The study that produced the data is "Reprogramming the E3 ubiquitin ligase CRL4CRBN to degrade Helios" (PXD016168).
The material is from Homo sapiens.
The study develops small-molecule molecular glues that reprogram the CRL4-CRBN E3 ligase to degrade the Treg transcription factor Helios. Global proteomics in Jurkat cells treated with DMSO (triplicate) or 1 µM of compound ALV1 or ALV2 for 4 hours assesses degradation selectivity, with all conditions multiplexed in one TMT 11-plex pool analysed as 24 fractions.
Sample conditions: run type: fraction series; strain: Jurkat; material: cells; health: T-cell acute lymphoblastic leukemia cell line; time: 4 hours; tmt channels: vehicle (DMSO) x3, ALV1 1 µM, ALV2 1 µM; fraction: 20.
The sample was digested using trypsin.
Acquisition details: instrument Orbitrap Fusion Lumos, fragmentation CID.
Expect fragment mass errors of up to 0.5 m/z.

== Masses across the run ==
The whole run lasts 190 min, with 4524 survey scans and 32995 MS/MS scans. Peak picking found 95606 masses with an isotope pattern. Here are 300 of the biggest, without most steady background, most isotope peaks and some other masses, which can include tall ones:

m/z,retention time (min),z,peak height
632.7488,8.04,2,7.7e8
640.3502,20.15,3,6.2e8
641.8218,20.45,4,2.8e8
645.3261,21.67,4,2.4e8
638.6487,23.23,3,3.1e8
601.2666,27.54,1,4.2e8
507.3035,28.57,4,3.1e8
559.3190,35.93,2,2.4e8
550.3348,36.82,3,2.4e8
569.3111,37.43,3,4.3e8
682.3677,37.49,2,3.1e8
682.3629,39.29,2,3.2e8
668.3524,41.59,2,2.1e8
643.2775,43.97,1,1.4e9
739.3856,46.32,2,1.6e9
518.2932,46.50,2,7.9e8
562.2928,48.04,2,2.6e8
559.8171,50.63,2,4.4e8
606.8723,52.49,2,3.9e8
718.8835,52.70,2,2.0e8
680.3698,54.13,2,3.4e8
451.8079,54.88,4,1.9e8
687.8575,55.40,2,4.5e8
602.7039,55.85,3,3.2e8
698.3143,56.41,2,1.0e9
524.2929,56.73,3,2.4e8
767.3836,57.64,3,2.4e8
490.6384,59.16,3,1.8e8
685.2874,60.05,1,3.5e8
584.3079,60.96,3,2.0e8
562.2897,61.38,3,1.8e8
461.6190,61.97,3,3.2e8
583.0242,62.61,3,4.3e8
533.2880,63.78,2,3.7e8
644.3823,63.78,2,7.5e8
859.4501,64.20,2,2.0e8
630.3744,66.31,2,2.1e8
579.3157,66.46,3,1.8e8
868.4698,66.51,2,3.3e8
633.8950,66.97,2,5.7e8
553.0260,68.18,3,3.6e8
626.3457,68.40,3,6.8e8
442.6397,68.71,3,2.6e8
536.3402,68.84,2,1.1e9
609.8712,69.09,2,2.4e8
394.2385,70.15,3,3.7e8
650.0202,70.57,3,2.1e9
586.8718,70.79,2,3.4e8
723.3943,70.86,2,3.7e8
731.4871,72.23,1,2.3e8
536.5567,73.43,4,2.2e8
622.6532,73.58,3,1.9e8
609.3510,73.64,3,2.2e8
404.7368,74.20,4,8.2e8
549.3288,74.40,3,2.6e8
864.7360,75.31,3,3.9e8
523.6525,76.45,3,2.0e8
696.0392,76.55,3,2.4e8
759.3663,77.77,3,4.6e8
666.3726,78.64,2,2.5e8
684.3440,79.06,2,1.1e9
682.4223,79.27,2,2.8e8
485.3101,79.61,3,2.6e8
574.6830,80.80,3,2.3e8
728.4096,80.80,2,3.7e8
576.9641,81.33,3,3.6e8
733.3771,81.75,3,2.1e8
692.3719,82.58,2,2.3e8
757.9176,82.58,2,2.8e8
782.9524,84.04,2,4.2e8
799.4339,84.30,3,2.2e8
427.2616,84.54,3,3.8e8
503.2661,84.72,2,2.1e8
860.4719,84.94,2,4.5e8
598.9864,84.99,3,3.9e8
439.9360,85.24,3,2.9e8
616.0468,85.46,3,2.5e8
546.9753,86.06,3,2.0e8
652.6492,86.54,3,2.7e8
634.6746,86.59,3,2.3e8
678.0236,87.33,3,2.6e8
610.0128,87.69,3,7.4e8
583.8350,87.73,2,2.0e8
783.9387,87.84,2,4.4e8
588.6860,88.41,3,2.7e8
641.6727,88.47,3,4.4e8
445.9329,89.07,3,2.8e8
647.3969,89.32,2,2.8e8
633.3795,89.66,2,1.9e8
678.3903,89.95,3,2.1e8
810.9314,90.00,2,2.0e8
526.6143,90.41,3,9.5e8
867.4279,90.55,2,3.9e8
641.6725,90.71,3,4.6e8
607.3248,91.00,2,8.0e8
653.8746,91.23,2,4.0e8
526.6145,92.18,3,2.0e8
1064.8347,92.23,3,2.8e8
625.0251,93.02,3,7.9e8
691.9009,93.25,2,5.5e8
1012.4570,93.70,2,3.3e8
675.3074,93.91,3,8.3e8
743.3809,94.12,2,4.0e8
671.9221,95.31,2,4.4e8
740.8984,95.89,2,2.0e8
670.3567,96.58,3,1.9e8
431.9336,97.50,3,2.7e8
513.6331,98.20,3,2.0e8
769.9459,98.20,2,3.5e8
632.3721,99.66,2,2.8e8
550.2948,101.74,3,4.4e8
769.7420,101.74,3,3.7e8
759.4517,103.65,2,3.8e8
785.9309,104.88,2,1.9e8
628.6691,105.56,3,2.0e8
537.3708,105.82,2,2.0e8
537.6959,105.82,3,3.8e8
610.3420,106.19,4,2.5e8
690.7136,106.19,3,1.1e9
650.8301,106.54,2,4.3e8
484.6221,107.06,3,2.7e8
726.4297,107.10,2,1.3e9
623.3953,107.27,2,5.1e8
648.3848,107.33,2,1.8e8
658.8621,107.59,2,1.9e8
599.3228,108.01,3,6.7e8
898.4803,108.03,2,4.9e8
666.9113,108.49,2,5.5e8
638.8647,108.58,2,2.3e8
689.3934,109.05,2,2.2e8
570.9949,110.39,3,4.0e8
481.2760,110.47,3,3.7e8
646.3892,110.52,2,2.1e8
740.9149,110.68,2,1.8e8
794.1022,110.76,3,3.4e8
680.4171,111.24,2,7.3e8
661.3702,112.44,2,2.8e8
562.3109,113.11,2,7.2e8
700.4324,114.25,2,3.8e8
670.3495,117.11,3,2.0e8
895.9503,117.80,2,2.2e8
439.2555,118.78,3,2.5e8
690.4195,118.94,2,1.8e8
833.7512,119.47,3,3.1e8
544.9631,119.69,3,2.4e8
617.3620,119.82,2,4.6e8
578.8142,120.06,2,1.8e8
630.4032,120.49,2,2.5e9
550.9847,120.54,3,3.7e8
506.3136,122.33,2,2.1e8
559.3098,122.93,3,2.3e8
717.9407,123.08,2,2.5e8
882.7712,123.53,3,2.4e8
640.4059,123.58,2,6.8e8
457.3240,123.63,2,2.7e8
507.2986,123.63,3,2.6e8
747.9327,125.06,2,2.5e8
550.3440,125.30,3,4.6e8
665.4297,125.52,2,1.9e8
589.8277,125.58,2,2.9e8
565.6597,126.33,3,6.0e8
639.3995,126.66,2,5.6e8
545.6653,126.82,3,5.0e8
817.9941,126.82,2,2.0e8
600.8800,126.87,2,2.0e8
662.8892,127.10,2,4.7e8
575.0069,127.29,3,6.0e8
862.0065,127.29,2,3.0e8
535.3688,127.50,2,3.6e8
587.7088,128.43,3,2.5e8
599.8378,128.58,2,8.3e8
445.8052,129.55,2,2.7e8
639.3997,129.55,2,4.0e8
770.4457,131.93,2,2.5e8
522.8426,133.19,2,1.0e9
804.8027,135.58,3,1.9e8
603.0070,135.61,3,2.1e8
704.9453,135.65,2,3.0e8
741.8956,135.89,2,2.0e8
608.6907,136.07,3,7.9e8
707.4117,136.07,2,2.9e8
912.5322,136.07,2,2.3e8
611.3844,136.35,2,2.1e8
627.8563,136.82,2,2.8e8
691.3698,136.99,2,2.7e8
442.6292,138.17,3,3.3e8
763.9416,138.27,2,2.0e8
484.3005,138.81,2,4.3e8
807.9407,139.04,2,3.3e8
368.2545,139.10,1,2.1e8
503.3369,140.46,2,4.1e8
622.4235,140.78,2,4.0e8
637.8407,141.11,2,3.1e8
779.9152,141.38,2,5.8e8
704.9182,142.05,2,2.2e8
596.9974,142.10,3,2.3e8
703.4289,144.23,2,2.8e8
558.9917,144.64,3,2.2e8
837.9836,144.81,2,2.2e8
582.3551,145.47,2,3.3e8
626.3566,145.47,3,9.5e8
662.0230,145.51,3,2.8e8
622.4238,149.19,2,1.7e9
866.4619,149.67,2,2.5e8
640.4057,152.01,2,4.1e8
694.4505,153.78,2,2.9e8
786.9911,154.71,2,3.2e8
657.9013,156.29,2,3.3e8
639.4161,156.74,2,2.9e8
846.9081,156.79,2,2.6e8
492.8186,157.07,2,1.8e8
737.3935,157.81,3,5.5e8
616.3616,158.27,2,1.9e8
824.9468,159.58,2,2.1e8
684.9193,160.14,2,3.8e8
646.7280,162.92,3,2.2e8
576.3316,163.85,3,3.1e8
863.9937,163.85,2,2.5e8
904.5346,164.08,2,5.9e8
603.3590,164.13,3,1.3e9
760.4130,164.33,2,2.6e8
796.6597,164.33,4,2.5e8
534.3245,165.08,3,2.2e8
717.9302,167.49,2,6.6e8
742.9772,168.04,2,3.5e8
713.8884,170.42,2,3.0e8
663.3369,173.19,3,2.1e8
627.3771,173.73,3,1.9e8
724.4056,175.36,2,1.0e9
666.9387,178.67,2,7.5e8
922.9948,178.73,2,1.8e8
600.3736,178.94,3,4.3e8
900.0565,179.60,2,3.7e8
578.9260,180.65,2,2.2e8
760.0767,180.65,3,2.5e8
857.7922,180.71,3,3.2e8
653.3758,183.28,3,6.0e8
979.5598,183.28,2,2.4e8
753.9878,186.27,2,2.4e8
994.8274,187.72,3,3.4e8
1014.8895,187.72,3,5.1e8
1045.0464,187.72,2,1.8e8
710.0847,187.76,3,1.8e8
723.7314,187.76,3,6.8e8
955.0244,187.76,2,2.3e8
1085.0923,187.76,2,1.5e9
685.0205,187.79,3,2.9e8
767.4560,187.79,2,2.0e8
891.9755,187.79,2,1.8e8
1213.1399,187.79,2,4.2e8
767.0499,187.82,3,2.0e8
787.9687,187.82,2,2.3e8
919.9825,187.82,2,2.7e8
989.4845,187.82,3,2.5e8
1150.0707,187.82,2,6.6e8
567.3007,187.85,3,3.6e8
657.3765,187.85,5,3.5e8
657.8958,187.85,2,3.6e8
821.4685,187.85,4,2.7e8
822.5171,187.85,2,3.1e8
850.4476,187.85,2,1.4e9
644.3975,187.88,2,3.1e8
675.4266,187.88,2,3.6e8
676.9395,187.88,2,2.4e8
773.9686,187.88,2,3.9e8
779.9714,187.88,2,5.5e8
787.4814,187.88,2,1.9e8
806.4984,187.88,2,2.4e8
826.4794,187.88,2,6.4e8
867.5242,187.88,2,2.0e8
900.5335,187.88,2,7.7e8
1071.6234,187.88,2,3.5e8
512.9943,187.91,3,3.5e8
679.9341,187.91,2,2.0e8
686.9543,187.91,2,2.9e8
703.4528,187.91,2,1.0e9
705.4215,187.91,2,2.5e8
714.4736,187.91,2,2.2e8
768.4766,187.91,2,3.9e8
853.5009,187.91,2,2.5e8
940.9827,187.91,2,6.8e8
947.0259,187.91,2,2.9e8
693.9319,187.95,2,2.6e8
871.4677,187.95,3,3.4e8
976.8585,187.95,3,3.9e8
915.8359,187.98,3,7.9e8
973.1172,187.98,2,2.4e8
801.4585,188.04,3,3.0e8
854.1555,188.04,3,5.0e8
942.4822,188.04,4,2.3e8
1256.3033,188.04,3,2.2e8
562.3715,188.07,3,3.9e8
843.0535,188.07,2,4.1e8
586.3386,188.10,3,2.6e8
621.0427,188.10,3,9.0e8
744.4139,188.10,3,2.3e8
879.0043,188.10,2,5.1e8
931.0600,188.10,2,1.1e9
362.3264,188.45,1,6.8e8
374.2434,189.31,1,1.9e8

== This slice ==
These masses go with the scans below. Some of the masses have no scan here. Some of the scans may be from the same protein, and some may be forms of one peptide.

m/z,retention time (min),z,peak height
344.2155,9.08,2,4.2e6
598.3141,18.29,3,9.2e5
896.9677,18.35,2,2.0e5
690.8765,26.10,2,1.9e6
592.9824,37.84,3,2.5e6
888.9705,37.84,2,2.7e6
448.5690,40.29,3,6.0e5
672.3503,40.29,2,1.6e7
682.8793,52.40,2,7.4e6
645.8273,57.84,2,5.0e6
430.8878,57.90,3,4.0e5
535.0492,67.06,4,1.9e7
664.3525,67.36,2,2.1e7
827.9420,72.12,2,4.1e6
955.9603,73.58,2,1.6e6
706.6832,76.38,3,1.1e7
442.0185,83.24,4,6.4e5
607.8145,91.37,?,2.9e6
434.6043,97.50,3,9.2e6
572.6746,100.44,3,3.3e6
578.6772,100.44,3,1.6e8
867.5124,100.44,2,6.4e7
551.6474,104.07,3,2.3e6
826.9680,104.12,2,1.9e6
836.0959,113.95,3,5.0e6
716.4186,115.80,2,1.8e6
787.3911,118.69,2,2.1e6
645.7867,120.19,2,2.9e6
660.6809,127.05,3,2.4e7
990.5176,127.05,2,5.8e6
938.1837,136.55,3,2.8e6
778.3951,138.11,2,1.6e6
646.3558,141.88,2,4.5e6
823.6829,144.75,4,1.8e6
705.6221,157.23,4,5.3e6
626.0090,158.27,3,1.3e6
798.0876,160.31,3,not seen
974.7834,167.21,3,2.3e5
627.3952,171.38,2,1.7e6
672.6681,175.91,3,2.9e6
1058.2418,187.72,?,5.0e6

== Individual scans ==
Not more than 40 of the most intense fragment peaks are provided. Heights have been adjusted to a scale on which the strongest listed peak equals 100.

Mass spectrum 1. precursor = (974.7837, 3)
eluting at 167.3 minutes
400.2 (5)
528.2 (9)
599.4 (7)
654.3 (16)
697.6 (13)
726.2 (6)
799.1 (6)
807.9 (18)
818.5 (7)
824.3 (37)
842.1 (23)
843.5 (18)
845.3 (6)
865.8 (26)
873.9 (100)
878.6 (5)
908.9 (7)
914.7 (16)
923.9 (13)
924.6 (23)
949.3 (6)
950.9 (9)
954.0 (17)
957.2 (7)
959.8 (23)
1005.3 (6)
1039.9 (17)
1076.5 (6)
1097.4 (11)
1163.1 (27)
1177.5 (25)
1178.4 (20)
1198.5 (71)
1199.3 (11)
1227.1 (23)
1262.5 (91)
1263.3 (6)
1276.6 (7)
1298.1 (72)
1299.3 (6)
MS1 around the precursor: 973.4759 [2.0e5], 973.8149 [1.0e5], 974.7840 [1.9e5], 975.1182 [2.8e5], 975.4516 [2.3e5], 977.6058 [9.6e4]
Peptide: (tmt)-ESTFGYVHGVSGPVVTAC(cam)DMAGAAM(ox)Y
Probability: 0.95
What each peak is: y3 at 400.2 | y5 at 528.2 | y6 at 599.4 | b10++ at 654.3 | b11++ at 697.6 | b12++ at 726.2 | b14++ at 824.3 | y8 at 845.3 | b15++ at 873.9 | b16++ at 923.9 | b17++ at 959.8 | b18++ at 1039.9 | y10 at 1076.5 | b19++ at 1097.4 | y11 at 1177.5 | y11 13C at 1178.4 | b21++ at 1198.5 | b23++ at 1262.5 | y12 at 1276.6

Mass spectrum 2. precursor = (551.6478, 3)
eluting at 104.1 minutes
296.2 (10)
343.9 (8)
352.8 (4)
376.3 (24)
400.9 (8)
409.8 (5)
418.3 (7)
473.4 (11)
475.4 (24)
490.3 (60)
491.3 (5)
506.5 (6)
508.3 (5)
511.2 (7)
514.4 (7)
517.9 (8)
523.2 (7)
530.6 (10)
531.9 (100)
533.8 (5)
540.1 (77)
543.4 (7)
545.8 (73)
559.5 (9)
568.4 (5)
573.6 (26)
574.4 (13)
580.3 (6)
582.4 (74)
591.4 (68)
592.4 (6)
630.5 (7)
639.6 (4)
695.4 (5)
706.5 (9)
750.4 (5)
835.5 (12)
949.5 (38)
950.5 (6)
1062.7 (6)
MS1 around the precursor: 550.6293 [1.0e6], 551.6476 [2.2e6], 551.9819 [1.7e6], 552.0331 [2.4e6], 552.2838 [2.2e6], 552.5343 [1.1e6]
Peptide: (tmt)-LAEYENLTNK(tmt)
Probability: 0.99
What each peak is: y3++ at 296.2 | y4++ at 352.8 | y1 at 376.3 | y5-H2O++ at 400.9 | b5++ at 418.3 | y2-NH3 at 473.4 | b6++ at 475.4 | y2 at 490.3 | y2 13C at 491.3 | b7++ at 531.9 | b3 at 543.4 | precursor-H2O+++ at 545.8 | b8-H2O++ at 573.6 | b8++ at 582.4 | y3 at 591.4 | y3 13C at 592.4 | b9-H2O++ at 630.5 | b9++ at 639.6 | b4 at 706.5 | b5 at 835.5 | b6 at 949.5 | b6 13C at 950.5 | b7 at 1062.7

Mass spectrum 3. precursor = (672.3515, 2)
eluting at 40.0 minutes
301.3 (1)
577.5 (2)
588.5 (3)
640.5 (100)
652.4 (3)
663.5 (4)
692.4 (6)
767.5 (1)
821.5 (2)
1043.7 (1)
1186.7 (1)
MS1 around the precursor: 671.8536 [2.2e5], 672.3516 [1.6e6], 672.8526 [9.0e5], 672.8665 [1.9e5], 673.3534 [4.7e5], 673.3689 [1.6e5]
Peptide: (tmt)-AFEDEM(ox)K(tmt)
Probability: 0.90
What each peak is: b1 at 301.3 | b3 at 577.5 | y3 at 652.4 | precursor-H2O++ at 663.5 | b4 at 692.4 | y4 at 767.5 | b5 at 821.5

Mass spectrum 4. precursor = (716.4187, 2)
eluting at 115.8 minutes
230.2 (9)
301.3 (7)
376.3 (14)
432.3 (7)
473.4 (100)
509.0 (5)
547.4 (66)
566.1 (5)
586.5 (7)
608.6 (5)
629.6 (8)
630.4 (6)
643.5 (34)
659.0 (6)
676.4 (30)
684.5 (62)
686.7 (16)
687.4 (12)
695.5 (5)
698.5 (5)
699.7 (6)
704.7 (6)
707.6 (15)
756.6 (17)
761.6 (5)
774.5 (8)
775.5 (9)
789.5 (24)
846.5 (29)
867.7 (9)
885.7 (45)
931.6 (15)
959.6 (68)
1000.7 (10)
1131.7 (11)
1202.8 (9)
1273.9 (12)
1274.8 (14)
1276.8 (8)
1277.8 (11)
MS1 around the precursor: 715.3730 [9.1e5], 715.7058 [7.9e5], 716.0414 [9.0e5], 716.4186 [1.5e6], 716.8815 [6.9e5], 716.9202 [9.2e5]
Peptide: (tmt)-AMDEIGLPK(tmt)
Probability: 0.99
What each peak is: b1 at 301.3 | y1 at 376.3 | b2 at 432.3 | y2 at 473.4 | b3 at 547.4 | y3 at 586.5 | y4 at 643.5 | b4 at 676.4 | precursor-H2O++ at 707.6 | y5 at 756.6 | a5 at 761.6 | b5 at 789.5 | b6 at 846.5 | y6-H2O at 867.7 | y6 at 885.7 | a7 at 931.6 | b7 at 959.6 | y7 at 1000.7 | y8 at 1131.7

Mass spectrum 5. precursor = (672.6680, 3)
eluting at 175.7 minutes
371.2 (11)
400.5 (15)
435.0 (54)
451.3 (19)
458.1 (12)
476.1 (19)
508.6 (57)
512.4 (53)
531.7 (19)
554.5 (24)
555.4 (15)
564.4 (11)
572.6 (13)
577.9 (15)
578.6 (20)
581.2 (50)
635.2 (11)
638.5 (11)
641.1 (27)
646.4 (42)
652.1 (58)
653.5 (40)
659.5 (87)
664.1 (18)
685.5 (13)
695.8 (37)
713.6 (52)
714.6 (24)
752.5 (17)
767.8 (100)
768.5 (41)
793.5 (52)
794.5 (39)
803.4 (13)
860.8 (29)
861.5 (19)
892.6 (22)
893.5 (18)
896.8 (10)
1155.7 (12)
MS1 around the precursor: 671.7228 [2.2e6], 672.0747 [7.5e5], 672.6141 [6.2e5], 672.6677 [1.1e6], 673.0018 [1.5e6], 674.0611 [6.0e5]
Peptide: none found

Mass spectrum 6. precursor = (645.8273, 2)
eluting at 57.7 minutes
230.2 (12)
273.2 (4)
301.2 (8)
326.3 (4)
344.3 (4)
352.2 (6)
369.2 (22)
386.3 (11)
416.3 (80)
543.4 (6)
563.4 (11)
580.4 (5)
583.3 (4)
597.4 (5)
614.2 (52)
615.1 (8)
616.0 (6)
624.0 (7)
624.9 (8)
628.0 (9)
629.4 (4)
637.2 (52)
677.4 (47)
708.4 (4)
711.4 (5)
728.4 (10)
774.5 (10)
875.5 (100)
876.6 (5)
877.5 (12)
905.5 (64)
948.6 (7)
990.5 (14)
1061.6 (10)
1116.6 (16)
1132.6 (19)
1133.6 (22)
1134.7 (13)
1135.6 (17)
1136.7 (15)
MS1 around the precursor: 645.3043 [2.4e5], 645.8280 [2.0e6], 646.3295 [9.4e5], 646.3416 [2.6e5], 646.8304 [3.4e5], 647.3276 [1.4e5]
Peptide: (tmt)-ADFNPMPNR
Probability: 0.99
What each peak is: a1 at 273.2 | b1 at 301.2 | y3-NH3 at 369.2 | y3 at 386.3 | b2 at 416.3 | b3 at 563.4 | y5-NH3 at 597.4 | y5 at 614.2 | y5 13C at 615.1 | precursor-H2O++ at 637.2 | b4 at 677.4 | y6-NH3 at 711.4 | y6 at 728.4 | b5 at 774.5 | y7 at 875.5 | y7 13C at 876.6 | a6 at 877.5 | b6 at 905.5 | y8 at 990.5 | b8 at 1116.6

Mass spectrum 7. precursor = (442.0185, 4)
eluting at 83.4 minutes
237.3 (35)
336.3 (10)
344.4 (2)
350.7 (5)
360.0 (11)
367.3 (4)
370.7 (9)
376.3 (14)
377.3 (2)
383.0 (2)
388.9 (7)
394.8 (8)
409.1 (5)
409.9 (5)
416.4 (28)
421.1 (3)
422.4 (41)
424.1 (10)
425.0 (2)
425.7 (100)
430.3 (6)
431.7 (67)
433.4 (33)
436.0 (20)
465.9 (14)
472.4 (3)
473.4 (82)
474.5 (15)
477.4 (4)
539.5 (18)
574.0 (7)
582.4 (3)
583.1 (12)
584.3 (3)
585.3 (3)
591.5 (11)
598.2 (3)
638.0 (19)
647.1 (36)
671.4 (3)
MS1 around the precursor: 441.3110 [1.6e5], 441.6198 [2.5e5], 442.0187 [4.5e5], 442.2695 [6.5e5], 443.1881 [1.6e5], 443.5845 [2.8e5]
Peptide: (tmt)-HIISHLFSQPK(tmt)
Probability: 0.99
What each peak is: y2++ at 237.3 | b7+++ at 360.0 | b1 at 367.3 | y1 at 376.3 | y1 13C at 377.3 | b9+++ at 431.7 | b6++ or y6-H2O++ at 465.9 | y2 at 473.4 | y2 13C at 474.5 | b7++ at 539.5 | b8++ at 583.1 | b9-H2O++ at 638.0 | b9++ at 647.1 | y4-NH3 at 671.4

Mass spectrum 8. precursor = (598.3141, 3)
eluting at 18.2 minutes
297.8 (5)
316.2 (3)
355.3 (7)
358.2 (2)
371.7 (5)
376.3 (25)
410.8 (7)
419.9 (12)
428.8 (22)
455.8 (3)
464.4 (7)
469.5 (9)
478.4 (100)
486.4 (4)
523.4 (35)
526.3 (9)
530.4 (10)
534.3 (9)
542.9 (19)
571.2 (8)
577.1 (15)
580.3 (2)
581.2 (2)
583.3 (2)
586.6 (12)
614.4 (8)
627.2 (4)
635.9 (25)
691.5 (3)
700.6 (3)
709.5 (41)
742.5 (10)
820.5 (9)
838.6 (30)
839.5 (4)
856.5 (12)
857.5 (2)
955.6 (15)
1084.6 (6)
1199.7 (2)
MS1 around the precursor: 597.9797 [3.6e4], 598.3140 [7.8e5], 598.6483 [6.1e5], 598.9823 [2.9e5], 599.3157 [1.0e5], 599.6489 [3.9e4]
Peptide: (tmt)-QQQQNVEDAM(ox)K(tmt)
Probability: 0.99
What each peak is: y3++ at 297.8 | y4++ at 355.3 | b4++ at 371.7 | y1 at 376.3 | y5-H2O++ at 410.8 | y5++ or b5-H2O++ at 419.9 | b5++ at 428.8 | y6++ or b6-H2O++ at 469.5 | b6++ at 478.4 | b2 at 486.4 | y2 at 523.4 | y7++ at 526.3 | b7++ at 542.9 | b3 at 614.4 | b9++ at 635.9 | y4-H2O at 691.5 | b10-H2O++ at 700.6 | y4 or b10++ at 709.5 | b4 at 742.5 | y5-H2O at 820.5 | y5 or b5-H2O at 838.6 | b5 at 856.5 | b5 13C at 857.5 | b6 at 955.6 | b7 at 1084.6 | b8 at 1199.7

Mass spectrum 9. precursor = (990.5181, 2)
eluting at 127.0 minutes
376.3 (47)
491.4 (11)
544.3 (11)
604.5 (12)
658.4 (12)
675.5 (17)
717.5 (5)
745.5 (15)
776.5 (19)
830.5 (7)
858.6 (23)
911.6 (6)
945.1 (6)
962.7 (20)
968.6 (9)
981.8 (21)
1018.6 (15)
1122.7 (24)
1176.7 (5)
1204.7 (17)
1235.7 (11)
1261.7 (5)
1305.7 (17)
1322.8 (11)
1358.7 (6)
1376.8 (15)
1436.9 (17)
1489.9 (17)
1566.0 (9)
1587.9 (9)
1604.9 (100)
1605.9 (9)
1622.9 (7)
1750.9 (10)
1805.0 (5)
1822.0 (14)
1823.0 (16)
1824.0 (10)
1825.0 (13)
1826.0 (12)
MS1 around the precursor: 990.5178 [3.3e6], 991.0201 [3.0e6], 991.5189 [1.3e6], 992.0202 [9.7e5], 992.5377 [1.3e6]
Peptide: (tmt)-GQENSLC(cam)WTALDK(tmt)
Probability: 0.99
What each peak is: y1 at 376.3 | y2 at 491.4 | b3 at 544.3 | y3 at 604.5 | b4 at 658.4 | y4 at 675.5 | a5 at 717.5 | b5 at 745.5 | y5 at 776.5 | a6 at 830.5 | b6 at 858.6 | y6 at 962.7 | precursor-H2O++ at 981.8 | b7 at 1018.6 | y7 at 1122.7 | a8 at 1176.7 | b8 at 1204.7 | y8 at 1235.7 | b9 at 1305.7 | y9 at 1322.8 | b10-H2O at 1358.7 | b10 at 1376.8 | y10 at 1436.9 | b11 at 1489.9 | y11 at 1566.0 | b12-NH3 at 1587.9 | b12 at 1604.9 | b12 13C at 1605.9

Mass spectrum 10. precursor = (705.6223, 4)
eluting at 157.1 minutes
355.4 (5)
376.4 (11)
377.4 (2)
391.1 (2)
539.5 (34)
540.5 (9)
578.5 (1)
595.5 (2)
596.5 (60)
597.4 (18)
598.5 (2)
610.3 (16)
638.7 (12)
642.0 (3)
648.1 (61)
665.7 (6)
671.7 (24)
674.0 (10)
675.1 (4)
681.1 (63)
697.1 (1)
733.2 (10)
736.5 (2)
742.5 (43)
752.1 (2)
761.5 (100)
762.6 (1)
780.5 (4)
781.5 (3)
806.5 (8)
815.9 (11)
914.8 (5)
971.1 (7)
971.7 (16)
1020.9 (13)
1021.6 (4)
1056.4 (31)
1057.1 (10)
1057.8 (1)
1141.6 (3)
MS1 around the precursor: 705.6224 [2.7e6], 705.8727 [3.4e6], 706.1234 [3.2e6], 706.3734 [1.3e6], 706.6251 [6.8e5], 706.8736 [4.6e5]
Peptide: (tmt)-TIFC(cam)LTC(cam)SPHHEDLVAIGYK(tmt)
Probability: 0.90
What each peak is: y4++ at 355.4 | y1 at 376.4 | y1 13C at 377.4 | y2 at 539.5 | y2 13C at 540.5 | y3 at 596.5 | y3 13C at 597.4 | b13+++ at 610.3 | b14+++ at 648.1 | b15+++ at 681.1 | b17+++ at 742.5 | b18+++ at 761.5 | y5 at 780.5 | y5 13C at 781.5 | b13++ at 914.8 | b14++ at 971.1 | b15++ at 1020.9 | b16++ at 1056.4

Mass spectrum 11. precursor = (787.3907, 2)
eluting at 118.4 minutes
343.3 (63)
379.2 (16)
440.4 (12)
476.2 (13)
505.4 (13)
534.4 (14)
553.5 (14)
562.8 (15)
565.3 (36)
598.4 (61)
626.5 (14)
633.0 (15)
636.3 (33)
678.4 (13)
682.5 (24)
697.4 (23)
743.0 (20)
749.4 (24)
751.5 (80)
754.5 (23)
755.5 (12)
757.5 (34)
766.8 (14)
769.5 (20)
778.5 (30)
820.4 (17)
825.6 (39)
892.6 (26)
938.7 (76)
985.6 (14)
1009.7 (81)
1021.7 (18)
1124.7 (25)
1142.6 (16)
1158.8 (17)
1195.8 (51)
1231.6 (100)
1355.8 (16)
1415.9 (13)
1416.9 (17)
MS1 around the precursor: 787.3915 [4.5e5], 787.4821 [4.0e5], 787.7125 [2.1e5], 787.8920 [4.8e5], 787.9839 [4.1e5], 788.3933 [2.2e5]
Peptide: (tmt)-LPGEGAALADAC(cam)EA
Probability: 0.99
What each peak is: b1 at 343.3 | y3 at 379.2 | b2 at 440.4 | y5 at 565.3 | b4 at 626.5 | y6 at 636.3 | y7 at 749.4 | b6 at 754.5 | b6 13C at 755.5 | precursor-H2O++ at 778.5 | y8 at 820.4 | b7 at 825.6 | b8 at 938.7 | b9 at 1009.7 | b10 at 1124.7 | b11 at 1195.8 | y13 at 1231.6 | b12 at 1355.8

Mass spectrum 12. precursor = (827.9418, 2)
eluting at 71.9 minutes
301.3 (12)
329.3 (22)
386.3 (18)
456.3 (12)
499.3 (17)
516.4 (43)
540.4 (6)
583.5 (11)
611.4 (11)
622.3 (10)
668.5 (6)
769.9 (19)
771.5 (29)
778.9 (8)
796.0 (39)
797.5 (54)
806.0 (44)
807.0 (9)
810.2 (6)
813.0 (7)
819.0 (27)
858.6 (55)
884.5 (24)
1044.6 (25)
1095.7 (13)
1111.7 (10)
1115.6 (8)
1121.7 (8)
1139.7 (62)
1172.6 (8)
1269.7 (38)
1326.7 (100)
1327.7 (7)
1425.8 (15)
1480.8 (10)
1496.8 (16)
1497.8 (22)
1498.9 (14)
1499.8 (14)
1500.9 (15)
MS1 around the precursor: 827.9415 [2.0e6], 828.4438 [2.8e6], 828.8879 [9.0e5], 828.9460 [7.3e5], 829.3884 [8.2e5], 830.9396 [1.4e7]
Peptide: (tmt)-VGPGAGESPGTPPFR
Probability: 0.99
What each peak is: a1 at 301.3 | b1 at 329.3 | b2 at 386.3 | y4-NH3 at 499.3 | y4 at 516.4 | b4 at 540.4 | a5 at 583.5 | b5 at 611.4 | b6 at 668.5 | y7 at 771.5 | b7 at 797.5 | precursor-H2O++ at 819.0 | y8 at 858.6 | b8 at 884.5 | y10 at 1044.6 | a11 at 1111.7 | y11 at 1115.6 | b11-H2O at 1121.7 | b11 at 1139.7 | y12 at 1172.6 | y13 at 1269.7 | y14 at 1326.7 | y14 13C at 1327.7 | b14 at 1480.8

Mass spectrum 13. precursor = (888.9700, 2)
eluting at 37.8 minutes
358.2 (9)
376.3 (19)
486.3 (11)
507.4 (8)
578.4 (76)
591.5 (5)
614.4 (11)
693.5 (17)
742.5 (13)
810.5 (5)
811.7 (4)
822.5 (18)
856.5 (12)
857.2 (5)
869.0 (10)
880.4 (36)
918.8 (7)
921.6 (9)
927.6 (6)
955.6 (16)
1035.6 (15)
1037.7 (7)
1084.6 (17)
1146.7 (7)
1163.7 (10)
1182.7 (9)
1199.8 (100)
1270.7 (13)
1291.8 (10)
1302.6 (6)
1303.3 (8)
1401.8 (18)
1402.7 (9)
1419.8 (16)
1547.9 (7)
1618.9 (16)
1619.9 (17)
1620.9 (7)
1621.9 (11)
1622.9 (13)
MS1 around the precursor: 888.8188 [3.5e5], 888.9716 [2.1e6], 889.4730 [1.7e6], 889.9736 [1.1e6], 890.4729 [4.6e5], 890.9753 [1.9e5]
Against scan 8, this peptide measures about 16.00 Da lighter. Recurring here: scan 8's b2, b3, b4, b5, b6, b7, b8 and y1. Moved by the same mass: that scan's y2 to 507.4.
Peptide: (tmt)-QQQQNVEDAMK(tmt)
Probability: 0.99
What each peak is: b1 at 358.2 | y1 at 376.3 | b2 at 486.3 | y2 at 507.4 | y3 at 578.4 | b3 at 614.4 | y4 at 693.5 | b4 at 742.5 | y5 at 822.5 | b5 at 856.5 | precursor-H2O++ at 880.4 | y6 at 921.6 | a6 at 927.6 | b6 at 955.6 | y7 at 1035.6 | b7 at 1084.6 | y8-NH3 at 1146.7 | y8 at 1163.7 | b8-NH3 at 1182.7 | b8 at 1199.8 | b9 at 1270.7 | y9 at 1291.8 | b10 at 1401.8 | y10 at 1419.8

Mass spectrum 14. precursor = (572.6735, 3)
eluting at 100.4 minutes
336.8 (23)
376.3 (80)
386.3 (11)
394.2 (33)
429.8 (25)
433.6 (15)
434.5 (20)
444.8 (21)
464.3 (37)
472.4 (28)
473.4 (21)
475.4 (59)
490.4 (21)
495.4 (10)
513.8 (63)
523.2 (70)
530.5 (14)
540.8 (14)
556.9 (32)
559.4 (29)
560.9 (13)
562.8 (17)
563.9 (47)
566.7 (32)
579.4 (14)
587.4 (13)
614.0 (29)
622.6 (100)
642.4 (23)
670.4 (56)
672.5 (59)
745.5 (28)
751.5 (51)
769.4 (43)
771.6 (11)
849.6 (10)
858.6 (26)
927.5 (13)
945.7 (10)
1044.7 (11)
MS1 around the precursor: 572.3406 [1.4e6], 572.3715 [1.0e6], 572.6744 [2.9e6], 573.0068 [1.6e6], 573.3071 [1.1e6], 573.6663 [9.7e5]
Peptide: (tmt)-NSVSQISVLS(-h2o)GGK(tmt)
Probability: 0.90
What each peak is: y5++ at 336.8 | y1 at 376.3 | y6++ at 386.3 | y7++ or b6++ at 429.8 | b7-H2O++ at 464.3 | y3-H2O at 472.4 | y3 at 490.4 | b8-H2O++ at 513.8 | b8++ at 523.2 | b3 at 530.5 | y4 at 559.4 | precursor-H2O+++ at 566.7 | b9++ at 579.4 | b10++ at 614.0 | b11++ at 642.4 | y5 at 672.5 | b5 at 745.5 | y6 at 771.6 | y7 or b6 at 858.6 | b7-H2O at 927.5 | b7 at 945.7 | b8 at 1044.7

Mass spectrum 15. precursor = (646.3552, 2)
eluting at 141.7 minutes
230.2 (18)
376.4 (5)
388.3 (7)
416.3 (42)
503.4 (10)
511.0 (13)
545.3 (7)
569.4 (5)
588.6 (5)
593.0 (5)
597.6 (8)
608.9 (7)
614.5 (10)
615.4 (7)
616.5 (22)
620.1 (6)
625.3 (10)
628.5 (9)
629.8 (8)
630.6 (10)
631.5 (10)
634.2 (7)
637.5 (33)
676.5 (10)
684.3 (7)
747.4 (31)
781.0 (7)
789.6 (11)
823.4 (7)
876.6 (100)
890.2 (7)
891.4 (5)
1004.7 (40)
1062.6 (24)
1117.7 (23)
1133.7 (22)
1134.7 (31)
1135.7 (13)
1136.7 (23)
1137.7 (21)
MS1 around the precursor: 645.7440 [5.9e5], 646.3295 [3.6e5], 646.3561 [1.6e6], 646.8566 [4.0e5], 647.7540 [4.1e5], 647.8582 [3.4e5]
Peptide: (tmt)-WSLMEQIR
Probability: 0.99
What each peak is: a1 at 388.3 | y3 or b1 at 416.3 | b2 at 503.4 | y4 at 545.3 | a3 at 588.6 | b3 at 616.5 | precursor-H2O++ at 637.5 | y5 at 676.5 | b4 at 747.4 | y6 at 789.6 | y7 at 876.6 | b6 at 1004.7 | b7 at 1117.7

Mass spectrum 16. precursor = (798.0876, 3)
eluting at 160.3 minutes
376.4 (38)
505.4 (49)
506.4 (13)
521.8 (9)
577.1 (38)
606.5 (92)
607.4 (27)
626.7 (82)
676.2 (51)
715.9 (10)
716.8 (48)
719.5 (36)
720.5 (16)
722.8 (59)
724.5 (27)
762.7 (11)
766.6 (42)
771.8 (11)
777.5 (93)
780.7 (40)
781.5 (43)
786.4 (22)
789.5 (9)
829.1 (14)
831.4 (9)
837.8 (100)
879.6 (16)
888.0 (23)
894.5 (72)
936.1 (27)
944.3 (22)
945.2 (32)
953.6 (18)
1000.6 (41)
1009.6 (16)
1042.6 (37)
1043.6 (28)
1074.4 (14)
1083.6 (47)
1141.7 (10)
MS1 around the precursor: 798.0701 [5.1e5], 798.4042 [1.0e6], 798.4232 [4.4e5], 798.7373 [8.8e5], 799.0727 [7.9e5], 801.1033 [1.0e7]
Peptide: (tmt)-SHLWEAAQVVPDGLGLDEAR
Probability: 0.90
What each peak is: y10++ at 521.8 | b8++ at 577.1 | b9++ at 626.7 | b10++ at 676.2 | b11-NH3++ or b11-H2O++ at 715.9 | b11++ at 724.5 | b6 at 953.6 | b17++ at 1009.6 | y10 at 1042.6 | y10 13C at 1043.6 | b18++ at 1074.4 | y11 at 1141.7

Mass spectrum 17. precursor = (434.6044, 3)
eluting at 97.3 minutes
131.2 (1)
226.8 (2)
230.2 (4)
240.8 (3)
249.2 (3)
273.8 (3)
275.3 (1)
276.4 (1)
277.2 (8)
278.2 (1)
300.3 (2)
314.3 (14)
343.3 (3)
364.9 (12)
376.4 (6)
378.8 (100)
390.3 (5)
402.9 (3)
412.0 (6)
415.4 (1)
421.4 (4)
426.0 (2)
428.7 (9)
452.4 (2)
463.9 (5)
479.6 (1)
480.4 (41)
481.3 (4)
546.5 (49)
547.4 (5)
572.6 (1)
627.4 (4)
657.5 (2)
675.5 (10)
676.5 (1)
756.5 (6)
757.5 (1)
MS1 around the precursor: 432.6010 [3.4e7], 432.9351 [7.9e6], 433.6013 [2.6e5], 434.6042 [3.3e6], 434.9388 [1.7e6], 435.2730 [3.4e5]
Peptide: (tmt)-IHFELGK(tmt)
Probability: 0.98
What each peak is: b2++ at 240.8 | y3++ at 273.8 | b3++ at 314.3 | b1 at 343.3 | y1 at 376.4 | b4++ at 378.8 | y5-H2O++ at 402.9 | y5++ at 412.0 | precursor-H2O+++ at 428.7 | b6++ at 463.9 | b2 or y6++ at 480.4 | y3 at 546.5 | y3 13C at 547.4 | b3 at 627.4 | y4 at 675.5 | y4 13C at 676.5 | b4 at 756.5 | b4 13C at 757.5

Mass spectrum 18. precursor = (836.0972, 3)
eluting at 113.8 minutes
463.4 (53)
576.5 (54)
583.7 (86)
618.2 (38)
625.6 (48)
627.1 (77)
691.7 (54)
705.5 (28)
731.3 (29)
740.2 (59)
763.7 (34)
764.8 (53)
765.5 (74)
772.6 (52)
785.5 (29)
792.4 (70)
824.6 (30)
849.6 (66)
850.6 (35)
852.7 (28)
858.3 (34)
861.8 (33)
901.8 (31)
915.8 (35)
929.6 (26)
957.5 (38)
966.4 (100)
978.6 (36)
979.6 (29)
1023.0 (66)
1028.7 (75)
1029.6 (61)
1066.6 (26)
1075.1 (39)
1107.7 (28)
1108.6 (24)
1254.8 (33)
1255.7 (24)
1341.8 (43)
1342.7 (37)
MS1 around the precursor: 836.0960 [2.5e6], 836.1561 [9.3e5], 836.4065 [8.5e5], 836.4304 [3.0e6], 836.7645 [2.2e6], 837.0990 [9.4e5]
Peptide: (tmt)-EPSLESGVHSFEEGSELSK(tmt)
Probability: 0.99
What each peak is: y2 at 463.4 | y3 at 576.5 | b9++ at 583.7 | b10++ at 627.1 | y4 at 705.5 | y11-NH3++ or y11-H2O++ at 731.3 | y11++ at 740.2 | b12++ at 764.8 | b5 at 785.5 | y5 at 792.4 | y6 at 849.6 | y6 13C at 850.6 | y14-H2O++ at 852.7 | b14++ at 858.3 | y14++ at 861.8 | b15++ at 901.8 | b7 at 929.6 | b16++ at 966.4 | y7 at 978.6 | b17++ at 1023.0 | b8 at 1028.7 | b8 13C at 1029.6 | y8 at 1107.7 | y8 13C at 1108.6 | y9 at 1254.8 | y9 13C at 1255.7 | y10 at 1341.8 | y10 13C at 1342.7

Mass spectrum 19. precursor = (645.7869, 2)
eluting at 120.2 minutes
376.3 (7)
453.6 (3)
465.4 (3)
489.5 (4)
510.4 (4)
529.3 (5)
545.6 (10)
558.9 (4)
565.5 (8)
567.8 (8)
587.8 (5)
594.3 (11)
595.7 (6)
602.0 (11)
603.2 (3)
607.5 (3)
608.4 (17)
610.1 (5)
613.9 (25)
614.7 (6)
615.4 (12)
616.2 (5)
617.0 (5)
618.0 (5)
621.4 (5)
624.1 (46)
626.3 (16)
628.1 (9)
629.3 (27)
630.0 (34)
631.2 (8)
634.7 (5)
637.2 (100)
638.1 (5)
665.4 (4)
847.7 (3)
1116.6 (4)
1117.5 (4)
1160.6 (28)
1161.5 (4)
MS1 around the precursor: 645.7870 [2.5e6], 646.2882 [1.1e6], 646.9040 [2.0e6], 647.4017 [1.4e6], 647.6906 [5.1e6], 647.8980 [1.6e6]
Peptide: no confident match

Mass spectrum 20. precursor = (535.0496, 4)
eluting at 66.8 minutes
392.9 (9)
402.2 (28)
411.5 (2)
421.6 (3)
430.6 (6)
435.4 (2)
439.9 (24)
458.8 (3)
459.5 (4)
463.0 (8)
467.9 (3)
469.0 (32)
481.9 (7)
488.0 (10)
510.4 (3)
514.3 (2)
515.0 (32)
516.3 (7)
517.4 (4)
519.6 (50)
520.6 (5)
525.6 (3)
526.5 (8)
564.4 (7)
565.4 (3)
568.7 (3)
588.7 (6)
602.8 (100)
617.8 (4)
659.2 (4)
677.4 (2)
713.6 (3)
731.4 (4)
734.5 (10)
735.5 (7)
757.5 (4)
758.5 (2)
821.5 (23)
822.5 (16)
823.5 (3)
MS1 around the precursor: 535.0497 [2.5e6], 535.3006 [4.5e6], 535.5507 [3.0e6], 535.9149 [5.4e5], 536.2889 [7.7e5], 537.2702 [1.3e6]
Peptide: (tmt)-STPGLRPQHLSGLEM(ox)IR
Probability: 0.99
What each peak is: b9+++ at 402.2 | y3 at 435.4 | b10+++ at 439.9 | y8++ at 467.9 | b11+++ at 469.0 | b12+++ at 488.0 | y4 at 564.4 | y4 13C at 565.4 | b9++ at 602.8 | y5 at 677.4 | y6 at 734.5 | y6 13C at 735.5 | y7 at 821.5 | y7 13C at 822.5

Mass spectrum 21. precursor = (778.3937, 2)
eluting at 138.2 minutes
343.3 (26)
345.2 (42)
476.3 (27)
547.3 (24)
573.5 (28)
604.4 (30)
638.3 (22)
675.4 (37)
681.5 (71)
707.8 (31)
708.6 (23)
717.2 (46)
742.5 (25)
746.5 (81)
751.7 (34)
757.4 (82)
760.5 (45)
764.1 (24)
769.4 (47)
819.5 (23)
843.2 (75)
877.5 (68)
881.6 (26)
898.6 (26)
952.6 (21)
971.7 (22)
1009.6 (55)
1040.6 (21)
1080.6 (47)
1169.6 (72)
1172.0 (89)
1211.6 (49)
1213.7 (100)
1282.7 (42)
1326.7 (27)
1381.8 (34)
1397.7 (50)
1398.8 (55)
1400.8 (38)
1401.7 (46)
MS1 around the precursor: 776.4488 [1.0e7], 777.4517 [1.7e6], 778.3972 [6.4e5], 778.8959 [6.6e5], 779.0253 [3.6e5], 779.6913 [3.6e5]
Peptide: (tmt)-DMAGAAMYELVR
Probability: 0.99
What each peak is: b1 at 345.2 | b2 at 476.3 | b3 at 547.3 | b4 at 604.4 | b5 at 675.4 | b6 at 746.5 | precursor-H2O++ at 769.4 | b7 at 877.5 | y7 at 881.6 | y8 at 952.6 | y9 at 1009.6 | b8 at 1040.6 | y10 at 1080.6 | b9 at 1169.6 | y11 at 1211.6 | b10 at 1282.7 | b11 at 1381.8

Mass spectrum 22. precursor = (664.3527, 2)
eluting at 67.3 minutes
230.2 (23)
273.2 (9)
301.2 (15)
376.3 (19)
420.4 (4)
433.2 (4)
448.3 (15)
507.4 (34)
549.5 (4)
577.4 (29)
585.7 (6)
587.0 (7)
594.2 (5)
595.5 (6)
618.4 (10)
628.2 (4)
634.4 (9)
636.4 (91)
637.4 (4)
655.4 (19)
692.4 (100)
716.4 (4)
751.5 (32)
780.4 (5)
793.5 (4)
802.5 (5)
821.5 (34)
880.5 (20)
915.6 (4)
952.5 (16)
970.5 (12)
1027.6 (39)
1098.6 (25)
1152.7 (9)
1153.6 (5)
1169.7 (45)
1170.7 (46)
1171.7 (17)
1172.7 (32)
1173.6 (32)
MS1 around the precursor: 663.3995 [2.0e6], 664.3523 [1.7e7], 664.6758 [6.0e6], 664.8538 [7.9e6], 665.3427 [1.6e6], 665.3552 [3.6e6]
Against scan 3, this peptide measures about 16.00 Da lighter. Shared peaks include that scan's b1, b3, b4 and b5. Shifted by that mass: scan 3's y3 to 636.4, y4 to 751.5.
Peptide: (tmt)-AFEDEMK(tmt)
Probability: 0.99
What each peak is: a1 at 273.2 | b1 at 301.2 | y1 or y4++ at 376.3 | a2 at 420.4 | b2 at 448.3 | y2 at 507.4 | a3 at 549.5 | b3 at 577.4 | y3-H2O at 618.4 | y3 at 636.4 | y3 13C at 637.4 | precursor-H2O++ at 655.4 | b4 at 692.4 | y4 at 751.5 | a5 at 793.5 | b5 at 821.5 | y5 at 880.5 | b6 at 952.5 | y6 at 1027.6

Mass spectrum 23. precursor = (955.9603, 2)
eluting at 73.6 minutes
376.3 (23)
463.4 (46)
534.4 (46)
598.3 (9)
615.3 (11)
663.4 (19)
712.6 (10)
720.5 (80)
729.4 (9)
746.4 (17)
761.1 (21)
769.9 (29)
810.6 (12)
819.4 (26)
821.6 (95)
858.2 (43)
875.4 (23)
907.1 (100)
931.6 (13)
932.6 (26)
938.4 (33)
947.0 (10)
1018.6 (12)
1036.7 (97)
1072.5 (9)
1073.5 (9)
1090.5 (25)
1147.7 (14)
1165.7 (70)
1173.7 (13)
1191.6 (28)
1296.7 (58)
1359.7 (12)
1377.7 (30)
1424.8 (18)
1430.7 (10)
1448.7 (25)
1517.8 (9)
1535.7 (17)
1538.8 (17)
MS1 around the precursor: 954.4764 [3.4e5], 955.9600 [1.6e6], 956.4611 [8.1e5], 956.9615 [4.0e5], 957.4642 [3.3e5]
Peptide: SWVNQMESQTGEASK(tmt)
Probability: 0.99
What each peak is: y1 at 376.3 | y2 at 463.4 | y3 at 534.4 | b5-NH3 at 598.3 | b5 at 615.3 | y4 at 663.4 | y5 at 720.5 | b6-NH3 at 729.4 | b6 at 746.4 | y12-H2O++ at 761.1 | y12++ at 769.9 | y13-H2O++ at 810.6 | y13++ at 819.4 | y6 at 821.6 | b7 at 875.4 | y7-H2O at 931.6 | y7-NH3 at 932.6 | precursor-H2O++ at 947.0 | y8-H2O at 1018.6 | y8 at 1036.7 | b9-H2O at 1072.5 | b9-NH3 at 1073.5 | b9 at 1090.5 | y9-H2O at 1147.7 | y9 at 1165.7 | b10-H2O at 1173.7 | b10 at 1191.6 | y10 at 1296.7 | b12-H2O at 1359.7 | b12 at 1377.7 | y11 at 1424.8 | b13-H2O at 1430.7 | b13 at 1448.7 | b14-H2O at 1517.8 | b14 at 1535.7 | y12 at 1538.8

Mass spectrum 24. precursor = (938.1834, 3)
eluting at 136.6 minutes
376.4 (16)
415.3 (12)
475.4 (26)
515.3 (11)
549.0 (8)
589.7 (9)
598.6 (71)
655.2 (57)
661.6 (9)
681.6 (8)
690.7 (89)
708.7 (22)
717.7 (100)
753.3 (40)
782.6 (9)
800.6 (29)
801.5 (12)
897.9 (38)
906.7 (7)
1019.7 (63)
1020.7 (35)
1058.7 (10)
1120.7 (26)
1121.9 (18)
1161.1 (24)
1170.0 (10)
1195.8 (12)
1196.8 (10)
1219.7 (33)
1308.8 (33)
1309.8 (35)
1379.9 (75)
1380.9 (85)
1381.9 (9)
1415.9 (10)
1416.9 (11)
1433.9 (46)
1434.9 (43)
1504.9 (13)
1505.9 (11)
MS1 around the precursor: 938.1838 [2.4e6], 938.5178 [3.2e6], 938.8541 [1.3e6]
Peptide: (tmt)-GLDPSTPAQVIAPSETPSSSSVVK(tmt)
Probability: 0.90
What each peak is: y1 at 376.4 | y2 at 475.4 | b3 at 515.3 | b9++ at 549.0 | b10++ at 598.6 | b11++ at 655.2 | y4 at 661.6 | b12-H2O++ at 681.6 | b12++ at 690.7 | y12++ at 717.7 | y13++ at 753.3 | b14++ at 782.6 | b6 at 800.6 | b6 13C at 801.5 | b16++ at 897.9 | y8 at 1019.7 | y8 13C at 1020.7 | y9 at 1120.7 | y9 13C at 1121.9 | b22++ at 1170.0 | b10 at 1195.8 | b10 13C at 1196.8 | b11 at 1308.8 | b12 at 1379.9 | y12-H2O at 1415.9 | y12-NH3 at 1416.9 | y12 at 1433.9 | y12 13C at 1434.9 | y13 at 1504.9 | y13 13C at 1505.9

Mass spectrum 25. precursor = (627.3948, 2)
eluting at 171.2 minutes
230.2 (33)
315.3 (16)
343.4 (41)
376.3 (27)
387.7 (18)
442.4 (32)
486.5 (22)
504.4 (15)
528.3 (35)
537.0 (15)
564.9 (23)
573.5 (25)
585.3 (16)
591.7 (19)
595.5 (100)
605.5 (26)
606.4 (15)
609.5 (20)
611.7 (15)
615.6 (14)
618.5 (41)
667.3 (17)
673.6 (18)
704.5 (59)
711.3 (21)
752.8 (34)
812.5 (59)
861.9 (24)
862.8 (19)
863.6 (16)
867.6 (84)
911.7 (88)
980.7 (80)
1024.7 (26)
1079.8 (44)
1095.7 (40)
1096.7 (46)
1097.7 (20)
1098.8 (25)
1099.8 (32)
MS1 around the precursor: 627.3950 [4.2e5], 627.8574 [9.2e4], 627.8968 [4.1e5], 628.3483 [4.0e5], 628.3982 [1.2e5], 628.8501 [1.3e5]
Peptide: (tmt)-LVYVYLVR
Probability: 0.99
What each peak is: a1 at 315.3 | b1 at 343.4 | b2 at 442.4 | b3 at 605.5 | precursor-H2O++ at 618.5 | b4 at 704.5 | y6 at 812.5 | b5 at 867.6 | y7 at 911.7 | b6 at 980.7 | b7 at 1079.8

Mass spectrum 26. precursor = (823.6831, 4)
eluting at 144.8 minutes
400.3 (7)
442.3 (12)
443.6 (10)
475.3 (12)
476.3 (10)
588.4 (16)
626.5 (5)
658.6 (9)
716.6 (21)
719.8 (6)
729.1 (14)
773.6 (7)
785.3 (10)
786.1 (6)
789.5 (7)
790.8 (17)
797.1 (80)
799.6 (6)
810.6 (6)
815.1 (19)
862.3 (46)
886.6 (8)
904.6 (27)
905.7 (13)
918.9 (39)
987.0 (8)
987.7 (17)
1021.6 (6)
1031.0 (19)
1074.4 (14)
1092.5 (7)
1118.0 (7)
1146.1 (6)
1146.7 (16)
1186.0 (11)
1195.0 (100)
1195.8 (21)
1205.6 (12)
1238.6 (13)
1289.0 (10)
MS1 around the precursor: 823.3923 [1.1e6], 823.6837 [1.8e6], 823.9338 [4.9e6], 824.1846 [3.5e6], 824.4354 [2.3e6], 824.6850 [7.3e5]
Peptide: (tmt)-ASSLQTSPGSSSHLSPRPPLGSSLSPWWR
Probability: 0.90
What each peak is: b3 at 475.3 | b4 at 588.4 | y4-H2O at 626.5 | y17+++ at 658.6 | b5 at 716.6 | b13++ at 729.1 | b14++ at 785.3 | a6 at 789.5 | y22+++ at 797.1 | b6-H2O at 799.6 | y15++ at 862.3 | b7-H2O at 886.6 | b7 at 904.6 | b7 13C at 905.7 | y16++ at 918.9 | y17++ at 987.0 | y18-H2O++ at 1021.6 | y18++ at 1031.0 | y19++ at 1074.4 | y20++ at 1118.0 | y21++ at 1146.1 | y22++ at 1195.0 | y23++ at 1238.6 | y24++ at 1289.0

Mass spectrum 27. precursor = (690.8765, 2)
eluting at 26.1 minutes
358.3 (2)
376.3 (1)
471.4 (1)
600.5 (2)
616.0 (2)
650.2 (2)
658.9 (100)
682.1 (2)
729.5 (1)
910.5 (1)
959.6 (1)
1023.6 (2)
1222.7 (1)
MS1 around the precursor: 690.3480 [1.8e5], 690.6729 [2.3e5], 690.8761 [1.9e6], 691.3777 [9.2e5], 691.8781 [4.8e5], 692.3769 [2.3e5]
Peptide: (tmt)-QIEEM(ox)EK(tmt)
Probability: 0.90
What each peak is: y1 at 376.3 | b2 at 471.4 | b3 at 600.5 | precursor-H2O++ at 682.1 | b4 at 729.5

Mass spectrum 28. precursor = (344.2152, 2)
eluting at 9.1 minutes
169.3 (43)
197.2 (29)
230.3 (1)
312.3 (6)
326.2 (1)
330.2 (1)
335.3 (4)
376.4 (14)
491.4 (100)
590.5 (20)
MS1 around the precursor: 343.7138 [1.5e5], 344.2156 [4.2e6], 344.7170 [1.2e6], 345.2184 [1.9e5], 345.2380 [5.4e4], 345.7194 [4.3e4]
Peptide: no reliable match

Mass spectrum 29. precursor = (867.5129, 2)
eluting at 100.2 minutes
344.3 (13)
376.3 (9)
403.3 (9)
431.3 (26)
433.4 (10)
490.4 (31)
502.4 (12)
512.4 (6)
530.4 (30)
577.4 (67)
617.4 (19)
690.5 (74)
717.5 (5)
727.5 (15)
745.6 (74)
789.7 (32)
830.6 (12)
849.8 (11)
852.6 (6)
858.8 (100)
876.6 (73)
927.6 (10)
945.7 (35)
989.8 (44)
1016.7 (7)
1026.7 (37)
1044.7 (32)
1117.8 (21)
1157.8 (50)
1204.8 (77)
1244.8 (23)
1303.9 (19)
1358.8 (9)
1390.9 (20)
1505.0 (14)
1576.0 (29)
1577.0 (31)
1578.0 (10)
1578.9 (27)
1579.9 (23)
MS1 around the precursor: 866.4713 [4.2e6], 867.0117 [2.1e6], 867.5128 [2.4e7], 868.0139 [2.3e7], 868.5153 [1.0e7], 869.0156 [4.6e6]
Compared with scan 14, the neutral mass is about 18.01 Da heavier. The peaks in common include that scan's b3, b5, b7, b8, y1 and y3. Moved by the same mass: scan 14's y4 to 577.4, y5 to 690.5, y6 to 789.7.
Peptide: (tmt)-NSVSQISVLSGGK(tmt)
Probability: 0.99
What each peak is: b1 at 344.3 | y1 at 376.3 | a2 at 403.3 | b2 at 431.3 | y2 at 433.4 | y3 at 490.4 | a3 at 502.4 | b3-H2O at 512.4 | b3 at 530.4 | y4 at 577.4 | b4 at 617.4 | y5 at 690.5 | a5 at 717.5 | b5-H2O at 727.5 | b5 at 745.6 | y6 at 789.7 | a6 at 830.6 | precursor-H2O++ at 858.8 | y7 at 876.6 | b7-H2O at 927.6 | b7 at 945.7 | y8 at 989.8 | a8 at 1016.7 | b8-H2O at 1026.7 | b8 at 1044.7 | y9 at 1117.8 | b9 at 1157.8 | y10 at 1204.8 | b10 at 1244.8 | y11 at 1303.9 | b12 at 1358.8 | y12 at 1390.9

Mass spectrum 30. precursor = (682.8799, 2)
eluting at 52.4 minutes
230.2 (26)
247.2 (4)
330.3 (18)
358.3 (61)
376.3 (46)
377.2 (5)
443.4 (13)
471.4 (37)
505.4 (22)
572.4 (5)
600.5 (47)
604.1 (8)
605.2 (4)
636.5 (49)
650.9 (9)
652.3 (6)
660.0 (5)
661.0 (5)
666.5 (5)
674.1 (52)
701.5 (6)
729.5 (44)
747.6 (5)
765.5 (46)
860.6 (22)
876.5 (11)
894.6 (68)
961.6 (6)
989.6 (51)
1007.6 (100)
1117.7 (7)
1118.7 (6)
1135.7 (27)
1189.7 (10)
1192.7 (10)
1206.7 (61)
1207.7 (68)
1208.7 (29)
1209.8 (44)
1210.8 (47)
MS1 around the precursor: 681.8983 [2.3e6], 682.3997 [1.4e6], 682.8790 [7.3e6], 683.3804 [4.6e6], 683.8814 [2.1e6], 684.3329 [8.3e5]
Against scan 27, the neutral mass is about 15.99 Da lighter. Recurring here: that scan's b2, b3, b4 and y1.
Peptide: (tmt)-QIEEMEK(tmt)
Probability: 0.99
What each peak is: a1 at 330.3 | b1 at 358.3 | y1 at 376.3 | y1 13C at 377.2 | a2 at 443.4 | b2 at 471.4 | y2 at 505.4 | a3 at 572.4 | b3 at 600.5 | y3 at 636.5 | precursor-H2O++ at 674.1 | a4 at 701.5 | b4 at 729.5 | y4-H2O at 747.6 | y4 at 765.5 | b5 at 860.6 | y5-H2O at 876.5 | y5 at 894.6 | a6 at 961.6 | b6 at 989.6 | y6 at 1007.6

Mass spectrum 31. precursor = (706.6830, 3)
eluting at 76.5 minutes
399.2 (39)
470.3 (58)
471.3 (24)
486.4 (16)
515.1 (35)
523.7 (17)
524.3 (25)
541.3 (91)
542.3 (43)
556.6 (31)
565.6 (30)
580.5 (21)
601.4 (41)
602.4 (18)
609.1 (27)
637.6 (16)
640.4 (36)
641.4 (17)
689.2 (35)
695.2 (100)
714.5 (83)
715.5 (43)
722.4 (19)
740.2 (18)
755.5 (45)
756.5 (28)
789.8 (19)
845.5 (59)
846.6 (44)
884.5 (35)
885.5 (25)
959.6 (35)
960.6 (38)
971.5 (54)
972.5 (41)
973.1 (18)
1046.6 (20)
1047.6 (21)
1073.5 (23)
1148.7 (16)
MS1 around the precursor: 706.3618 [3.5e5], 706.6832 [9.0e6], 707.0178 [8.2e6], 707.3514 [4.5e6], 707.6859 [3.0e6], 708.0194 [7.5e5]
Peptide: (tmt)-ELELMNSTSEDVAASHR
Probability: 0.99
What each peak is: y3 at 399.2 | y4 at 470.3 | y4 13C at 471.3 | y9++ at 486.4 | y5-NH3 at 524.3 | y5 at 541.3 | y5 13C at 542.3 | b8-H2O++ at 565.6 | y11++ at 580.5 | b3 at 601.4 | b3 13C at 602.4 | b9-H2O++ at 609.1 | y12++ at 637.6 | y6 at 640.4 | y6 13C at 641.4 | b4 at 714.5 | b4 13C at 715.5 | b11++ at 740.2 | y7 at 755.5 | y7 13C at 756.5 | b12++ at 789.8 | b5 at 845.5 | y8 at 884.5 | y8 13C at 885.5 | b6 at 959.6 | y9 at 971.5 | b7 at 1046.6

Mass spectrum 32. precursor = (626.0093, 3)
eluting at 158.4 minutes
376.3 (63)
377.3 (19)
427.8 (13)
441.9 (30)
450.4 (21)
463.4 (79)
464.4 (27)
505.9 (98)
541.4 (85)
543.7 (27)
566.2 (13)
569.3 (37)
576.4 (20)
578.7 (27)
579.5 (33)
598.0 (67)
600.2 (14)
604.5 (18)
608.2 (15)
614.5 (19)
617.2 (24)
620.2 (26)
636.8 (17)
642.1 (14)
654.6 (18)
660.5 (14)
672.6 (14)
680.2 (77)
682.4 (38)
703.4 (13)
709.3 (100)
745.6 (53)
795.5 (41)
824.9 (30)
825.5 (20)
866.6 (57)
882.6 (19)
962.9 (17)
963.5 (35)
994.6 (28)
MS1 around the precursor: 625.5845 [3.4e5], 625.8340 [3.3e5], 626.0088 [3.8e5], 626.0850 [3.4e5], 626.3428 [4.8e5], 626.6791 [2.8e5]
Peptide: (tmt)-LSPAFHQALLSFC(cam)R
Probability: 0.99
What each peak is: b6++ at 441.9 | b7++ at 505.9 | b8++ at 541.4 | y9++ at 566.2 | y4 at 569.3 | b9++ at 598.0 | precursor-H2O+++ at 620.2 | b10++ at 654.6 | y5 at 682.4 | b5 at 745.6 | y6 at 795.5 | y7 at 866.6 | b6 at 882.6 | y8 at 994.6

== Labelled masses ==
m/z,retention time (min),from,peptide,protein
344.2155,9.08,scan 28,unassigned,-
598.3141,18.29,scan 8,(tmt)-QQQQNVEDAM(ox)K(tmt),BUD13
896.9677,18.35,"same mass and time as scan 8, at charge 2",(tmt)-QQQQNVEDAM(ox)K(tmt),BUD13
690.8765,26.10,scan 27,(tmt)-QIEEM(ox)EK(tmt),BUB1B
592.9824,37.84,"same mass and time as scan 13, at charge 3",(tmt)-QQQQNVEDAMK(tmt),BUD13
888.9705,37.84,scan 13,(tmt)-QQQQNVEDAMK(tmt),BUD13
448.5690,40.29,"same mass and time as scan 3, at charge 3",(tmt)-AFEDEM(ox)K(tmt),BZW2
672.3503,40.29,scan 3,(tmt)-AFEDEM(ox)K(tmt),BZW2
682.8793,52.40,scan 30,(tmt)-QIEEMEK(tmt),BUB1B
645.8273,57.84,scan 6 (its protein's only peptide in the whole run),(tmt)-ADFNPMPNR,NISCH (rests on one peptide)
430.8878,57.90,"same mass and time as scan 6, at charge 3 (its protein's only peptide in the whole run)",(tmt)-ADFNPMPNR,NISCH (rests on one peptide)
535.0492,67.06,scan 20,(tmt)-STPGLRPQHLSGLEM(ox)IR,RTCA
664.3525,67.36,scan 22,(tmt)-AFEDEMK(tmt),BZW2
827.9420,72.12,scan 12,(tmt)-VGPGAGESPGTPPFR,GEMIN5
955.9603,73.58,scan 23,SWVNQMESQTGEASK(tmt),IQGAP1
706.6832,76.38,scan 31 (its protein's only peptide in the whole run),(tmt)-ELELMNSTSEDVAASHR,ZBED4 (rests on one peptide)
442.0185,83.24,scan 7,(tmt)-HIISHLFSQPK(tmt),NUP160
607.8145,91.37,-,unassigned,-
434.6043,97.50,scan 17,(tmt)-IHFELGK(tmt),XRN1
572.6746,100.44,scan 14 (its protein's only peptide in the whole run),(tmt)-NSVSQISVLS(-h2o)GGK(tmt),ARPC1B (rests on one peptide)
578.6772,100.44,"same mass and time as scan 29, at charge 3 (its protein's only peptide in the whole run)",(tmt)-NSVSQISVLSGGK(tmt),ARPC1B (rests on one peptide)
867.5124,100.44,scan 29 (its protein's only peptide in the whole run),(tmt)-NSVSQISVLSGGK(tmt),ARPC1B (rests on one peptide)
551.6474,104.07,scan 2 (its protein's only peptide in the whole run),(tmt)-LAEYENLTNK(tmt),NIN (rests on one peptide)
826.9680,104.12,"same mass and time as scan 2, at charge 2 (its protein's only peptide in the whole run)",(tmt)-LAEYENLTNK(tmt),NIN (rests on one peptide)
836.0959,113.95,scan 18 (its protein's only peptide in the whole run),(tmt)-EPSLESGVHSFEEGSELSK(tmt),CLSPN (rests on one peptide)
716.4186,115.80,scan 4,(tmt)-AMDEIGLPK(tmt),IQGAP1
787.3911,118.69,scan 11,(tmt)-LPGEGAALADAC(cam)EA,PFAS
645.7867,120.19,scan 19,unassigned,-
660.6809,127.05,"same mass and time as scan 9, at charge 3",(tmt)-GQENSLC(cam)WTALDK(tmt),XRN1
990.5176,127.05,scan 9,(tmt)-GQENSLC(cam)WTALDK(tmt),XRN1
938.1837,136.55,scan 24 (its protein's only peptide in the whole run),(tmt)-GLDPSTPAQVIAPSETPSSSSVVK(tmt),LPIN1 (rests on one peptide)
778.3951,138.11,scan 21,(tmt)-DMAGAAMYELVR,ATP6V1A
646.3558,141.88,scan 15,(tmt)-WSLMEQIR,RELCH
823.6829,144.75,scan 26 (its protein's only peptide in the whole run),(tmt)-ASSLQTSPGSSSHLSPRPPLGSSLSPWWR,KDM2B (rests on one peptide)
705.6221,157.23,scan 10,(tmt)-TIFC(cam)LTC(cam)SPHHEDLVAIGYK(tmt),GEMIN5
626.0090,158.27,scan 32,(tmt)-LSPAFHQALLSFC(cam)R,RELCH
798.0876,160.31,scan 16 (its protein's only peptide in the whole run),(tmt)-SHLWEAAQVVPDGLGLDEAR,TRIB3 (rests on one peptide)
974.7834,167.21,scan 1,(tmt)-ESTFGYVHGVSGPVVTAC(cam)DMAGAAM(ox)Y,ATP6V1A
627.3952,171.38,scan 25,(tmt)-LVYVYLVR,AP3B1 (or a close relative)
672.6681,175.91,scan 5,unassigned,-
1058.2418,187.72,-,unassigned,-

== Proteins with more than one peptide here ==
- Scans 1 and 21: 2 peptides of V-type proton ATPase catalytic subunit A (ATP6V1A, P38606). These scans cover residues 15-44 of its 617 residues.
- Scans 4 and 23: 2 peptides of Ras GTPase-activating-like protein IQGAP1 (IQGAP1, P46940). These scans cover residues 122-130 and 1097-1111 of its 1657 residues.
- Scans 9 and 17: 2 peptides of 5'-3' exoribonuclease 1 (XRN1, Q8IZH2). These scans cover residues 392-404 and 500-506 of its 1706 residues.
- Scans 10 and 12: 2 peptides of Gem-associated protein 5 (GEMIN5, Q8TEQ6). These scans cover residues 41-55 and 153-172 of its 1508 residues.
- Scans 15 and 32: 2 peptides of RAB11-binding protein RELCH (RELCH, Q9P260). These scans cover residues 374-381 and 485-498 of its 1216 residues.